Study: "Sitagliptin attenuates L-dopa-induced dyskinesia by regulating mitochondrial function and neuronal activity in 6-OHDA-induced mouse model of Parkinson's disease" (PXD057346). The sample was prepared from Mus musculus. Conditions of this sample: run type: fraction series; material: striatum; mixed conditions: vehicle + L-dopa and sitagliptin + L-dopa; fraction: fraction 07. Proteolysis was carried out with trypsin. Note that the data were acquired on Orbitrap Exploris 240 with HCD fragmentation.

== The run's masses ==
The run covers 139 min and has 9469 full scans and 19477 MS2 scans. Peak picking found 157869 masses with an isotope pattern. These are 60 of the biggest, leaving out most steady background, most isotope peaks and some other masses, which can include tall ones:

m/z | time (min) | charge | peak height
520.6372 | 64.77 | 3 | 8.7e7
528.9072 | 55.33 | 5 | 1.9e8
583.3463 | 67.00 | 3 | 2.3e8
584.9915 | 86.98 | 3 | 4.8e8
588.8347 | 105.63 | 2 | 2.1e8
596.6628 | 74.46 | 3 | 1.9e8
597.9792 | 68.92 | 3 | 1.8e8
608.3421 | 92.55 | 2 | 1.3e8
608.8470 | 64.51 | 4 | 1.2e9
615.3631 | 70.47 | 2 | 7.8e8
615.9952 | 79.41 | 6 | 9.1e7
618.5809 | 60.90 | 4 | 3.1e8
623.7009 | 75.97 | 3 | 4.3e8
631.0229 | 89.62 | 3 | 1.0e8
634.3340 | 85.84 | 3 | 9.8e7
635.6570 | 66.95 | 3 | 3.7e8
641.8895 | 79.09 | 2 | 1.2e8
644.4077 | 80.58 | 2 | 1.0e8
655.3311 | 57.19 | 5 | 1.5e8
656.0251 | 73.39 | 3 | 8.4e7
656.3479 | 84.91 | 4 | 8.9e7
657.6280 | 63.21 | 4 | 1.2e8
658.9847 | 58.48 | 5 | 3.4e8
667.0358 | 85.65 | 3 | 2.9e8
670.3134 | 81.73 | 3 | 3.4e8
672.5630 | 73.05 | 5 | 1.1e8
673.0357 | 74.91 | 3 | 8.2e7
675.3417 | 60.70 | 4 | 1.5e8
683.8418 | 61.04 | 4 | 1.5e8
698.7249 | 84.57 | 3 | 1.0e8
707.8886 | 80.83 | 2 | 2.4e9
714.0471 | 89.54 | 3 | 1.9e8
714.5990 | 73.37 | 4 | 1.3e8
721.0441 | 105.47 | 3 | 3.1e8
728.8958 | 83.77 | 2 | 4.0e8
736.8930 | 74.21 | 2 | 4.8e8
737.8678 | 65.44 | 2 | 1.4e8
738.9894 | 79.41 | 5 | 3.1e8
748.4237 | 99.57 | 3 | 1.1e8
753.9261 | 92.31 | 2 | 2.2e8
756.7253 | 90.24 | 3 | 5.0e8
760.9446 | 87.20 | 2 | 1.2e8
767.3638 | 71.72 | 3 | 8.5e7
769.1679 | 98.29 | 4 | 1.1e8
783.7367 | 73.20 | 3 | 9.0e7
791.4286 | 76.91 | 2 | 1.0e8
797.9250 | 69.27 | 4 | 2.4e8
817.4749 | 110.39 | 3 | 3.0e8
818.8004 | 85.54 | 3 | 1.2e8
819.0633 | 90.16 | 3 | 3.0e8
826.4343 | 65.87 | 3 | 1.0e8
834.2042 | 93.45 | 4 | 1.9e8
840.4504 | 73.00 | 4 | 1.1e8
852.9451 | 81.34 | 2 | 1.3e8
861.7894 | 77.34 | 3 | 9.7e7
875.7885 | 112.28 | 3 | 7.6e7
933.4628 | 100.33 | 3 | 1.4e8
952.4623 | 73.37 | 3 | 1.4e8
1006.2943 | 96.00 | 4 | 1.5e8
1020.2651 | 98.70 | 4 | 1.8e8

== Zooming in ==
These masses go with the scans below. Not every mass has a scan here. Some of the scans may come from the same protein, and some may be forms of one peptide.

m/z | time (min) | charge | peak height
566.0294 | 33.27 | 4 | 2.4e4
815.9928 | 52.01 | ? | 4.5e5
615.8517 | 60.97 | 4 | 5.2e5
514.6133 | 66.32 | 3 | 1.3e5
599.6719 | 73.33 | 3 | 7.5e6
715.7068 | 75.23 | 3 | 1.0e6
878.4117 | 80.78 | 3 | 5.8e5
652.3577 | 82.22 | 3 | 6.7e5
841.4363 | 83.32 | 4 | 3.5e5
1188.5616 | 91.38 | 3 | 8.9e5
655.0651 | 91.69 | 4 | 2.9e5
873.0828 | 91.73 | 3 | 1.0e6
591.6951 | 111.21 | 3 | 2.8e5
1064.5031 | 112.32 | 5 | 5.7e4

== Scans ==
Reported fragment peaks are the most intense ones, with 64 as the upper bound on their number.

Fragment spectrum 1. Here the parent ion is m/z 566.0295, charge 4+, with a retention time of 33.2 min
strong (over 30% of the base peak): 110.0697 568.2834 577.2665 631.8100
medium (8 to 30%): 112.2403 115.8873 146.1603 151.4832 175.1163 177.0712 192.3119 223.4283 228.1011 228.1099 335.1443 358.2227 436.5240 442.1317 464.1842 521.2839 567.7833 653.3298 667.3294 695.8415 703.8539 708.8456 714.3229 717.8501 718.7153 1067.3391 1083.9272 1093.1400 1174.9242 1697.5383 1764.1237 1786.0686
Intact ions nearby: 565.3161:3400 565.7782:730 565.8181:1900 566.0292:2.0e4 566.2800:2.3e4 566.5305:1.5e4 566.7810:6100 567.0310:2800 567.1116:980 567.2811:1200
Assigned peaks: 110.07: H immonium | 577.27: y(4) | 631.81: b(8)++ | 568.28: b(7)++ isotope | 335.14: y(2) | 714.32: y(5) | 567.78: b(7)++ | 717.85: b(10)++ | 708.85: b(10)-H2O++ | 175.12: y(1) | 464.18: y(3) | 667.33: b(9)++ | 521.28: b(2) | 358.22: b(1)
ID: [TMT6plex]-QYVNREDQATLHLEC[Carbamidomethyl]R
Confidence: 99%

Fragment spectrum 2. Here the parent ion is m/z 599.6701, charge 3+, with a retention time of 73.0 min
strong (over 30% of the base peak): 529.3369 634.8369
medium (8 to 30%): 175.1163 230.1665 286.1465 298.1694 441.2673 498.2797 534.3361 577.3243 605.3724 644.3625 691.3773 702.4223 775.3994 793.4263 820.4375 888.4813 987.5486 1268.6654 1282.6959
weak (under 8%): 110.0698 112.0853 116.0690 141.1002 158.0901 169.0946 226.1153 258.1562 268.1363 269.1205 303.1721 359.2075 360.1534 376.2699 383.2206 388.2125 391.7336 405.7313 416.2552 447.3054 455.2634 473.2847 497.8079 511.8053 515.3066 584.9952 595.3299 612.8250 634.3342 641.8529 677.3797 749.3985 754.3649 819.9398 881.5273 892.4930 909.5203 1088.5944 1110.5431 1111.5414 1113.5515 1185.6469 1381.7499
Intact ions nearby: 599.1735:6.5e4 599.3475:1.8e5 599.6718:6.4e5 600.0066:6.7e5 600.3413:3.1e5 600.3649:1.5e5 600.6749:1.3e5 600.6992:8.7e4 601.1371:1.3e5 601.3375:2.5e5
Assigned peaks: 634.84: b(9)++ | 529.34: y(4) | 775.40: y(6) | 175.12: y(1) | 498.28: b(2)-NH3 | 888.48: y(7) | 691.38: b(10)++ | 644.36: y(5) | 1268.67: b(9) | 1282.70: y(11) | 793.43: b(5)-NH3 | 987.55: y(8) | 230.17: whole tag | 286.15: y(2)-NH3 | 298.17: b(3)-NH3++ | 577.32: b(8)++ | 511.81: b(7)++ | 892.49: b(6)-NH3 | 360.15: internal-IMD | 1185.65: y(10) | 112.09: R-NH3 immonium | 455.26: b(6)++ | 1088.59: y(9) | 416.26: y(3) | 641.85: y(11)++ | 359.21: b(1) | 303.17: y(2) | 515.31: b(2) | 405.73: b(5)++ | 158.09: y(1)-NH3 | 1381.75: b(10) | 909.52: b(6) | 595.33: b(3)-NH3 | 881.53: a(6) | 258.16: b(2)++
ID: [TMT6plex]-ERPPTVIMDLIQR
Confidence: 99%

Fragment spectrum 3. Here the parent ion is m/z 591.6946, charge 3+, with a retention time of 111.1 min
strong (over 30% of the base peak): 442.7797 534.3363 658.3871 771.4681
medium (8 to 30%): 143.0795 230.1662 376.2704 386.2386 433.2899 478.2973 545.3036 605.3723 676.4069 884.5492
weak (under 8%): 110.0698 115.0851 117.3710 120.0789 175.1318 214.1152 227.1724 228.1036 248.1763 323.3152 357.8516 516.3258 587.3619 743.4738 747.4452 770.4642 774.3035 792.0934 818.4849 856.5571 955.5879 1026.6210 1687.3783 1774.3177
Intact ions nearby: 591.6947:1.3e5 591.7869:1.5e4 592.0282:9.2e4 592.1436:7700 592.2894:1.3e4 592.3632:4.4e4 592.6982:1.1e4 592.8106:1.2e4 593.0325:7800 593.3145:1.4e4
Assigned peaks: 771.47: b(5) | 658.39: b(4) | 534.34: y(3) | 433.29: y(2) | 605.37: y(4) | 545.30: b(3) | 884.55: b(6) | 676.41: y(5) | 376.27: y(1) | 230.17: whole tag | 143.08: internal-AA | 955.59: b(7) | 747.45: y(6) | 587.36: y(4)-H2O | 743.47: a(5) | 115.09: internal-AA-CO | 214.12: internal-AAA | 818.48: y(7) | 856.56: a(6) | 516.33: y(3)-H2O | 227.17: internal-LL | 1026.62: b(8)
ID: [TMT6plex]-SLDLLLAAAAATGK[TMT6plex]
Confidence: 99%

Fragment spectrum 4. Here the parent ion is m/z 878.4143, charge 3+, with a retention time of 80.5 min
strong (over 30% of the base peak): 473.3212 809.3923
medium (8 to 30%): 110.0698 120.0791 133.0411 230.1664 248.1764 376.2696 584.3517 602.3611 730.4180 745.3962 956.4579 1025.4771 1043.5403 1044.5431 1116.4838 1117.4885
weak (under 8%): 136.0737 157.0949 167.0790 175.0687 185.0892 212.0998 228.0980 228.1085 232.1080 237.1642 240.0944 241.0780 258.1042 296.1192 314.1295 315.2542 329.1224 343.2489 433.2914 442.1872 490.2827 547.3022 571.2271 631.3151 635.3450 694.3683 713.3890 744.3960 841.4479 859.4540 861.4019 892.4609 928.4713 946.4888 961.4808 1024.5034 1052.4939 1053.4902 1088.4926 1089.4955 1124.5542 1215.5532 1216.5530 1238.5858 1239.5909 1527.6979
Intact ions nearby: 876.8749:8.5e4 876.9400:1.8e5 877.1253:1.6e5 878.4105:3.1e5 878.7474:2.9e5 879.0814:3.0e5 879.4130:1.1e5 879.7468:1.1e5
Assigned peaks: 473.32: y(2) | 809.39: b(5) | 120.08: F immonium | 230.17: whole tag | 956.46: b(6) | 745.40: b(5)-CH4SO | 376.27: y(1) | 1044.54: y(7) isotope | 1117.49: b(7) isotope | 1043.54: y(7) | 133.04: C(cam) immonium | 602.36: y(3) | 584.35: y(3)-H2O | 1116.48: b(7) | 730.42: y(4) | 713.39: y(4)-NH3 | 892.46: b(6)-CH4SO | 694.37: b(4) | 859.45: y(5) | 315.25: a(1) | 343.25: b(1) | 1053.49: b(7)-CH4SO isotope | 946.49: y(6) | 296.12: internal-PSE-H2O | 185.09: internal-PS | 258.10: internal-EQ | 167.08: internal-PS-H2O | 1052.49: b(7)-CH4SO | 547.30: b(3) | 841.45: y(5)-H2O | 442.19: internal-PSEQ | 157.09: internal-PS-CO | 490.28: b(2) | 237.16: y(2)++ | 1089.50: a(7) isotope | 1216.55: b(8) isotope | 175.07: internal-SS | 1215.55: b(8) | 1088.49: a(7) | 928.47: y(6)-H2O | 571.23: internal-PSEQE | 240.09: internal-EQ-H2O | 212.10: internal-NP | 314.13: internal-PSE | 1239.59: b(9)-CH4SO isotope | 1238.59: b(9)-CH4SO
ID: [TMT6plex]-IM[Oxidation]GFDFC[Carbamidomethyl]VSSSNPSEQEPK[TMT6plex]
Confidence: 99%

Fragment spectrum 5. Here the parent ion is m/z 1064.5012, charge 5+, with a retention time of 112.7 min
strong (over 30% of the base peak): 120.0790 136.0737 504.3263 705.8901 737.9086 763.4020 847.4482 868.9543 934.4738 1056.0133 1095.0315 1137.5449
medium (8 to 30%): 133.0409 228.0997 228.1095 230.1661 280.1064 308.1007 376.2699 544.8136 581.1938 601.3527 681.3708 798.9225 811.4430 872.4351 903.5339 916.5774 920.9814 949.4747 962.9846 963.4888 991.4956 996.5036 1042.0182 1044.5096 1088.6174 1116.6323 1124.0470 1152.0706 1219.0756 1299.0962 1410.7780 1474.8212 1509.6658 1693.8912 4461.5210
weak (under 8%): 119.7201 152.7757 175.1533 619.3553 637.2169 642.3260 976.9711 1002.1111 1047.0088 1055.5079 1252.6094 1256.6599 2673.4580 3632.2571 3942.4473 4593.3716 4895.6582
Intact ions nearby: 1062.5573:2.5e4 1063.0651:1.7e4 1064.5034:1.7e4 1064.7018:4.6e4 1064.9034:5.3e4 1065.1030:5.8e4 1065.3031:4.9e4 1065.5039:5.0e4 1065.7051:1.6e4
Assigned peaks: 1056.01: b(15)++ | 705.89: y(8)++ | 868.95: b(11)++ | 136.07: Y immonium | 847.45: y(11)++ | 1137.54: b(16)++ | 763.40: y(9)++ | 737.91: b(9)++ | 504.33: y(2) | 120.08: F immonium | 934.47: b(12)++ | 1095.03: y(15)++ | 230.17: whole tag | 681.37: b(8)++ | 1044.51: y(14)++ | 544.81: b(6)++ | 1219.08: b(17)++ | 376.27: y(1) | 963.49: b(13)++ isotope | 920.98: y(12)++ | 991.50: b(14)++ | 133.04: C(cam) immonium | 811.44: b(10)++ | 916.58: b(4) | 1693.89: y(11) | 1410.78: y(8) | 601.35: b(7)++ | 308.10: internal-C[Carbamidomethyl]F | 1088.62: b(6) | 962.98: b(13)++ | 996.50: y(6) | 798.92: y(10)++ | 1299.10: b(18)++ | 280.11: internal-C[Carbamidomethyl]F-CO | 1474.82: b(9) | 1252.61: y(18)++ | 619.36: y(3) | 1047.01: b(15)-H2O++
ID: [TMT6plex]-TIK[TMT6plex]DGDIC[Carbamidomethyl]LFDMGGEYYC[Carbamidomethyl]FASDITC[Carbamidomethyl]SFPAN[Deamidated]GK[TMT6plex]FTEDQK[TMT6plex]
Confidence: 99%

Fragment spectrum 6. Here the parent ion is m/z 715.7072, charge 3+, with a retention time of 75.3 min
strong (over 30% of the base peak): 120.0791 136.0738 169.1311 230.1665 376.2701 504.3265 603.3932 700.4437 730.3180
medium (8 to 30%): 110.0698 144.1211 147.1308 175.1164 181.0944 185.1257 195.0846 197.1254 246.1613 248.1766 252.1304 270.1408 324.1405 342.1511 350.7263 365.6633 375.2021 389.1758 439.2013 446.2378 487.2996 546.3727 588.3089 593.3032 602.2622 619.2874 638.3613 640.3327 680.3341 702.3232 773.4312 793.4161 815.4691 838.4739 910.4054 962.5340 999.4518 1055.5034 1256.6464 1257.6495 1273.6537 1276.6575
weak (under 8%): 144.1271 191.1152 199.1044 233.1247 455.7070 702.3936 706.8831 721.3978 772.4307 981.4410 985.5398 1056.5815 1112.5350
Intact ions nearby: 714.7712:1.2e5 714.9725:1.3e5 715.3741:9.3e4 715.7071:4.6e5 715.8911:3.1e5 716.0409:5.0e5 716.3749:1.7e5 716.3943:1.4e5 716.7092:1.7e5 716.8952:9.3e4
Assigned peaks: 700.44: y(4) | 504.33: y(2) | 376.27: y(1) | 730.32: b(6) | 230.17: whole tag | 120.08: F immonium | 169.13: internal-PV-CO | 603.39: y(3) | 136.07: Y immonium | 181.09: internal-PT-H2O | 602.26: b(5) | 342.15: b(3) | 110.07: H immonium | 999.45: b(9) | 487.30: y(2)-NH3 | 324.14: b(3)-H2O | 195.08: b(2) | 350.73: y(4)++ | 389.18: internal-PYQ | 252.13: internal-PTA-H2O | 815.47: y(5) | 365.66: b(6)++ | 197.13: internal-PV | 910.41: b(8)-H2O | 702.32: a(6) | 185.13: internal-AL | 270.14: internal-PTA | 962.53: y(6) | 439.20: b(4) | 1112.54: b(10) | 199.10: internal-PT | 981.44: b(9)-H2O | 455.71: b(8)-H2O++ | 772.43: y(12)++
ID: HGFPYQPTALAFDPVQK[TMT6plex]
Confidence: 99%

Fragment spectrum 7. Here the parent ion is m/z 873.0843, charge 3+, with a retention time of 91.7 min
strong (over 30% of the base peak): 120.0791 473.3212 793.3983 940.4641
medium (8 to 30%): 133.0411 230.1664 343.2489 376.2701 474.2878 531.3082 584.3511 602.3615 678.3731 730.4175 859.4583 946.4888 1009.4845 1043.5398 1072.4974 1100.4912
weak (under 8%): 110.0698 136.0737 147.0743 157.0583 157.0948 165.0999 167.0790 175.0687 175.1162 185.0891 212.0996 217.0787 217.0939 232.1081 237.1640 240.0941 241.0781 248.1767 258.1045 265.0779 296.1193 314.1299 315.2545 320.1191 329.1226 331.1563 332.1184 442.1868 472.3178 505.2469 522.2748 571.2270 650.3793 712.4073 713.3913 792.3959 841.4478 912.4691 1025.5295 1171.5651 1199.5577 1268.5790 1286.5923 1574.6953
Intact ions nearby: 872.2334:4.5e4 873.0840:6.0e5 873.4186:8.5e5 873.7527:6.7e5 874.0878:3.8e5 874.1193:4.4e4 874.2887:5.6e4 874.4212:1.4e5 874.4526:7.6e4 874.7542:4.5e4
Relative to scan 4, the neutral mass is about 15.99 Da lighter. The peaks in common include that scan's y(1), y(2), y(2)++, y(3), y(4), y(5), y(6) and y(7). Moved by the same mass: scan 4's b(2) to 474.29, b(3) to 531.31, b(4) to 678.37, b(5) to 793.40, b(6) to 940.46.
Assigned peaks: 473.32: y(2) | 793.40: b(5) | 120.08: F immonium | 940.46: b(6) | 1100.49: b(7) | 230.17: whole tag | 1043.54: y(7) | 133.04: C(cam) immonium | 376.27: y(1) | 678.37: b(4) | 602.36: y(3) | 730.42: y(4) | 1072.50: a(7) | 584.35: y(3)-H2O | 343.25: b(1) | 474.29: b(2) | 531.31: b(3) | 859.46: y(5) | 946.49: y(6) | 1199.56: b(8) | 713.39: y(4)-NH3 | 912.47: a(6) | 650.38: a(4) | 315.25: a(1) | 185.09: internal-PS | 167.08: internal-PS-H2O | 442.19: internal-PSEQ | 296.12: internal-PSE-H2O | 841.45: y(5)-H2O | 1286.59: b(9) | 258.10: internal-EQ | 571.23: internal-PSEQE | 157.09: internal-PS-CO | 522.27: y(7)++ | 314.13: internal-PSE | 1171.57: a(8) | 175.07: internal-SS | 1574.70: b(12) | 712.41: y(4)-H2O | 1025.53: y(7)-H2O | 147.07: internal-SS-CO | 212.10: internal-NP | 1268.58: b(9)-H2O | 217.08: internal-SE | 240.09: internal-EQ-H2O | 157.06: internal-SS-H2O | 237.16: y(2)++ | 320.12: internal-GFD
ID: [TMT6plex]-IMGFDFC[Carbamidomethyl]VSSSNPSEQEPK[TMT6plex]
Confidence: 99%

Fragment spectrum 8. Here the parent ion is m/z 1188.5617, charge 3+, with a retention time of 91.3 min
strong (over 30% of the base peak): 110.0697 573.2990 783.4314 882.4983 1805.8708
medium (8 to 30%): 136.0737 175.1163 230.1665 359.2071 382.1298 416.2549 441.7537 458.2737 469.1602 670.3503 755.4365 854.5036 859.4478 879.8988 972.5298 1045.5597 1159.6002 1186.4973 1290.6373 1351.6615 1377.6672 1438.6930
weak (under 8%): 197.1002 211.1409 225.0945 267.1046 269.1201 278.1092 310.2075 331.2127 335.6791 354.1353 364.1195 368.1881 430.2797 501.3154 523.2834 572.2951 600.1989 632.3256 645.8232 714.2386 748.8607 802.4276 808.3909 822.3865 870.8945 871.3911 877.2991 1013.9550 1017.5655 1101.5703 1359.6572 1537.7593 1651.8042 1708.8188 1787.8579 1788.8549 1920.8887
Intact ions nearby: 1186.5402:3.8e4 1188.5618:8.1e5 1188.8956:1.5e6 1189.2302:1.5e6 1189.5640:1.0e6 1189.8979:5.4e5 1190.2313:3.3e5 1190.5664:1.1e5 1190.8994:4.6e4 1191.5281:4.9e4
Assigned peaks: 573.30: b(3) | 882.50: b(6) | 783.43: b(5) | 1805.87: y(17) | 110.07: H immonium | 1438.69: y(13) | 859.45: y(8) | 879.90: b(13)++ | 1159.60: b(8) | 136.07: Y immonium | 1045.56: b(7) | 359.21: b(1) | 972.53: y(9) | 382.13: internal-HED | 1377.67: b(10) | 670.35: b(4) | 755.44: a(5) | 1351.66: y(12) | 854.50: a(6) | 1290.64: b(9) | 458.27: b(2) | 175.12: y(1) | 469.16: internal-SHED | 416.25: y(3) | 230.17: whole tag | 278.11: internal-YN | 1537.76: y(14) | 822.39: b(12)++ | 1101.57: y(10) | 802.43: y(7) | 331.21: a(1) | 269.12: internal-PGN | 225.09: internal-SH | 1788.85: y(17)-NH3 | 1359.66: b(10)-H2O | 632.33: y(5) | 748.86: b(11)-H2O++ | 267.10: internal-HE | 1920.89: y(18) | 1708.82: y(16) | 364.12: internal-HED-H2O | 211.14: internal-PL | 871.39: b(13)-NH3++ | 430.28: a(2) | 1013.96: b(16)++ | 354.14: internal-SHE | 197.10: internal-SH-CO | 1787.86: y(17)-H2O | 368.19: internal-PGNV | 1651.80: y(15) | 1017.57: a(7) | 870.89: b(13)-H2O++ | 310.21: internal-PLV
ID: [TMT6plex]-EVDPLVYNMSHEDPGNVSYSEIGGLSEQIR
Confidence: 99%

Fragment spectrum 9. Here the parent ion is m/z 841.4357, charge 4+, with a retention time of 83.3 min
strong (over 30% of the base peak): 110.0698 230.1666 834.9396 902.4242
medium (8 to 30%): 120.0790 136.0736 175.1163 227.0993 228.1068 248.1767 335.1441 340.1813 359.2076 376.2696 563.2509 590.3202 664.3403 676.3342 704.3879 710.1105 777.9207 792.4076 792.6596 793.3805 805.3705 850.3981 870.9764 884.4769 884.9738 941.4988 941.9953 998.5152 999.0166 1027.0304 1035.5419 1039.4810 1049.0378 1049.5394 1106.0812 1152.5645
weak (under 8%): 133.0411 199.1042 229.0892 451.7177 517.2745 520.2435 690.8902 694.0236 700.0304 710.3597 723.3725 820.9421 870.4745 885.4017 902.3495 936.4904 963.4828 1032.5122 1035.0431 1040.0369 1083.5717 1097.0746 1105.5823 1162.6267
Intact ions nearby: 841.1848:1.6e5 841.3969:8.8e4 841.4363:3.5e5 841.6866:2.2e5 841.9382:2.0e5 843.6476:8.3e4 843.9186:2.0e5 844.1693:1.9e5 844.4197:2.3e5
Assigned peaks: 902.42: y(7) | 110.07: H immonium | 834.94: b(11)++ | 230.17: whole tag | 1049.54: b(15)++ isotope | 850.40: b(6) | 999.02: b(14)++ isotope | 335.14: y(2) | 884.97: b(12)++ isotope | 704.39: b(9)++ | 676.33: y(5) | 942.00: b(13)++ isotope | 998.52: b(14)++ | 1039.48: y(8) | 793.38: b(5) | 1152.56: y(9) | 120.08: F immonium | 175.12: y(1) | 805.37: y(6) | 227.10: internal-PE | 941.50: b(13)++ | 1049.04: b(15)++ | 664.34: b(4) | 340.18: internal-PEI | 777.92: b(10)++ | 563.25: y(4) | 1106.08: b(16)++ isotope | 359.21: b(1) | 884.48: b(12)++ | 1097.07: b(16)-NH3++ | 517.27: b(3) | 963.48: b(7) | 133.04: C(cam) immonium | 1040.04: b(15)-H2O++ | 229.09: internal-NN | 1032.51: b(8)-H2O | 1105.58: b(16)++ | 199.10: internal-PE-CO | 451.72: y(7)++ | 520.24: y(8)++ | 885.40: y(7)-NH3
ID: [TMT6plex]-EASFEGISK[TMT6plex]FNVNNTILHPEIVEC[Carbamidomethyl]R with an M+1 precursor
Confidence: 99%

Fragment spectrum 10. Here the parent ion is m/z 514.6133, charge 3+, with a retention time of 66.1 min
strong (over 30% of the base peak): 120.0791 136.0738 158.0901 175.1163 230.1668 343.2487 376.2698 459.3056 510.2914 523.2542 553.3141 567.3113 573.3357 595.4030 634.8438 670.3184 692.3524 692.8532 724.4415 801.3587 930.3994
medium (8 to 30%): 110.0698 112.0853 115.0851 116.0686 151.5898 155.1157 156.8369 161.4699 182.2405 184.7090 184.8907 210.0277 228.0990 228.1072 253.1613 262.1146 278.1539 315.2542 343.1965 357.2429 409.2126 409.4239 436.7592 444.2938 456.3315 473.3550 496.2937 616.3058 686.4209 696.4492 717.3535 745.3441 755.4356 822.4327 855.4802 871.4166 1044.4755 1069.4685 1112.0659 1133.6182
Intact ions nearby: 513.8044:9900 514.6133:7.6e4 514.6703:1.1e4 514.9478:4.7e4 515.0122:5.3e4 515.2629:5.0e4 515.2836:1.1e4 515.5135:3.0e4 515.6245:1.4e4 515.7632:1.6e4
Assigned peaks: 567.31: b(7)++ | 136.07: Y immonium | 175.12: y(1) | 120.08: F immonium | 724.44: b(4)-NH3 | 670.32: y(5) | 230.17: whole tag | 343.25: b(1) | 930.40: y(7) | 158.09: y(1)-NH3 | 801.36: y(6) | 523.25: y(4) | 595.40: b(3)-NH3 | 510.29: b(6)++ | 436.76: b(5)++ | 855.48: b(5)-NH3 | 456.33: b(2) | 1133.62: b(7) | 1069.47: y(8)-NH3 | 112.09: R-NH3 immonium | 315.25: a(1) | 409.21: y(3) | 262.11: internal-FN
ID: [TMT6plex]-LIREMFNYAR
Confidence: 99%

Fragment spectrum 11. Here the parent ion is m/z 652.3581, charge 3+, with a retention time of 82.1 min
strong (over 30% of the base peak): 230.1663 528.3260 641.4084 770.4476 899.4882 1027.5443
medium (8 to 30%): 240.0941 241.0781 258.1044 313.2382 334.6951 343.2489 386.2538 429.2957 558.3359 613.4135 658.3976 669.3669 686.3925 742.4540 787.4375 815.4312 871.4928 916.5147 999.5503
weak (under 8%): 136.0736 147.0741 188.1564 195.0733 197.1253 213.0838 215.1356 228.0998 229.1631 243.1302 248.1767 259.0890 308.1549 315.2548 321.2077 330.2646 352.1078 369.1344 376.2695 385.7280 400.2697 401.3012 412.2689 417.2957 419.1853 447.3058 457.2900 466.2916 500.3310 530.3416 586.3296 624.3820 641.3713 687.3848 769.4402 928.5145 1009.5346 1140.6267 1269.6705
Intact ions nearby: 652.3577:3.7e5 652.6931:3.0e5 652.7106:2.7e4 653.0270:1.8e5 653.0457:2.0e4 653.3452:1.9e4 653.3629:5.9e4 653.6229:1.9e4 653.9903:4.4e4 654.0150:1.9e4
Assigned peaks: 230.17: whole tag | 770.45: b(5) | 1027.54: b(8) | 899.49: b(6) | 240.09: internal-EAG-H2O | 258.10: internal-EAG | 742.45: a(5) | 871.49: a(6) | 999.55: a(8) | 343.25: b(1) | 376.27: y(1) | 315.25: a(1) | 641.37: y(4)-H2O | 1009.53: b(8)-H2O | 928.51: y(7)
ID: [TMT6plex]-LQEGLEAGTPAPGEK[TMT6plex]
Confidence: 90%

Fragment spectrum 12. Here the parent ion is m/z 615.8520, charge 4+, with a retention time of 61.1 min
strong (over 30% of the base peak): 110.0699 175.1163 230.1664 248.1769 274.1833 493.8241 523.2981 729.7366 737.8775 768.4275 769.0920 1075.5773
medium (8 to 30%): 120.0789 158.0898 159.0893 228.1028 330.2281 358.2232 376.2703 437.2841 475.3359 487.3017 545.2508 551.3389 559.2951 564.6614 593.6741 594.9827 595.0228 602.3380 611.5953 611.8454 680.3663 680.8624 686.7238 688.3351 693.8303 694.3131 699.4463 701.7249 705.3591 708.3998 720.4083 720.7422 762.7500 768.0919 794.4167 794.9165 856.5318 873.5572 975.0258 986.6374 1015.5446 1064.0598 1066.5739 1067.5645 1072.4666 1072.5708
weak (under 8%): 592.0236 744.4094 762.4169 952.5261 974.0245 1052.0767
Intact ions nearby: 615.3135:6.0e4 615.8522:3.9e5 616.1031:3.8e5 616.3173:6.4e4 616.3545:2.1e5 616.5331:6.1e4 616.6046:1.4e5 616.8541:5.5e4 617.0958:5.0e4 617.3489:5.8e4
Assigned peaks: 230.17: whole tag | 175.12: y(1) | 274.18: y(2) | 737.88: b(8)++ | 493.82: y(6)++ | 729.74: b(12)+++ | 523.30: b(5)++ | 159.09: W immonium | 688.34: b(4) | 794.92: b(9)++ isotope | 358.22: b(1) | 701.72: y(13)+++ | 611.60: parent-NH3++++ | 686.72: b(11)+++ | 986.64: y(6) | 794.42: b(9)++ | 611.85: parent-NH3++++ isotope | 330.23: a(1) | 551.34: y(7)++ | 680.86: b(7)++ isotope | 680.37: b(7)++ | 559.30: b(3) | 708.40: y(9)++ | 873.56: y(5) | 158.09: y(1)-NH3 | 699.45: internal-DIIK[TMT6plex] | 437.28: y(5)++ | 856.53: y(5)-NH3 | 1052.08: y(13)++
ID: [TMT6plex]-QSNEK[TMT6plex]WQDIIK[TMT6plex]EVR
Confidence: 99%

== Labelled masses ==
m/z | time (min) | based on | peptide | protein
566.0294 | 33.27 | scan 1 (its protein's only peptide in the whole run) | [TMT6plex]-QYVNREDQATLHLEC[Carbamidomethyl]R | Epg5 (rests on one peptide)
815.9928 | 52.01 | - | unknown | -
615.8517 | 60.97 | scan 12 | [TMT6plex]-QSNEK[TMT6plex]WQDIIK[TMT6plex]EVR | Taok2 (or a close relative)
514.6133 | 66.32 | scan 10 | [TMT6plex]-LIREMFNYAR | Psmc6
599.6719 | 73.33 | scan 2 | [TMT6plex]-ERPPTVIMDLIQR | Taok2 (or a close relative)
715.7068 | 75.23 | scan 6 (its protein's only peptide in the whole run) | HGFPYQPTALAFDPVQK[TMT6plex] | Stxbp5l (rests on one peptide)
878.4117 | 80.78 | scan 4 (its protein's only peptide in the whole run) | [TMT6plex]-IM[Oxidation]GFDFC[Carbamidomethyl]VSSSNPSEQEPK[TMT6plex] | Scyl2 (rests on one peptide)
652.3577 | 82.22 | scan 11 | [TMT6plex]-LQEGLEAGTPAPGEK[TMT6plex] | Med24
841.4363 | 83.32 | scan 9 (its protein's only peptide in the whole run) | [TMT6plex]-EASFEGISK[TMT6plex]FNVNNTILHPEIVEC[Carbamidomethyl]R with an M+1 precursor | Pepd (rests on one peptide)
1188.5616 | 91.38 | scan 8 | [TMT6plex]-EVDPLVYNMSHEDPGNVSYSEIGGLSEQIR | Psmc6
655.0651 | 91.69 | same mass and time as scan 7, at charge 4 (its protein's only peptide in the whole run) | [TMT6plex]-IMGFDFC[Carbamidomethyl]VSSSNPSEQEPK[TMT6plex] | Scyl2 (rests on one peptide)
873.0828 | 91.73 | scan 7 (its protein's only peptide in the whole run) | [TMT6plex]-IMGFDFC[Carbamidomethyl]VSSSNPSEQEPK[TMT6plex] | Scyl2 (rests on one peptide)
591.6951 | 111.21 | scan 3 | [TMT6plex]-SLDLLLAAAAATGK[TMT6plex] | Med24
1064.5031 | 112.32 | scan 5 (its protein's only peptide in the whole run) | [TMT6plex]-TIK[TMT6plex]DGDIC[Carbamidomethyl]LFDMGGEYYC[Carbamidomethyl]FASDITC[Carbamidomethyl]SFPAN[Deamidated]GK[TMT6plex]FTEDQK[TMT6plex] | Pepd (rests on one peptide)

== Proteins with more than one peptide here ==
- Scans 2 and 12: 2 peptides of Isoform 2 of Serine/threonine-protein kinase TAO2 (Taok2, Q6ZQ29-2). These scans cover residues 65-78 and 284-296 of its 1055 residues. Each could also come from a close relative.
- Scans 3 and 11: 2 peptides of Mediator of RNA polymerase II transcription subunit 24 (Med24, Q99K74). These scans cover residues 142-156 and 445-458 of its 987 residues.
- Scans 5 and 9: 2 peptides of Xaa-Pro dipeptidase (Pepd, Q11136). These scans cover residues 160-184 and 266-303 of its 493 residues.
- Scans 8 and 10: 2 peptides of 26S proteasome regulatory subunit 10B (Psmc6, P62334). These scans cover residues 114-143 and 214-223 of its 389 residues.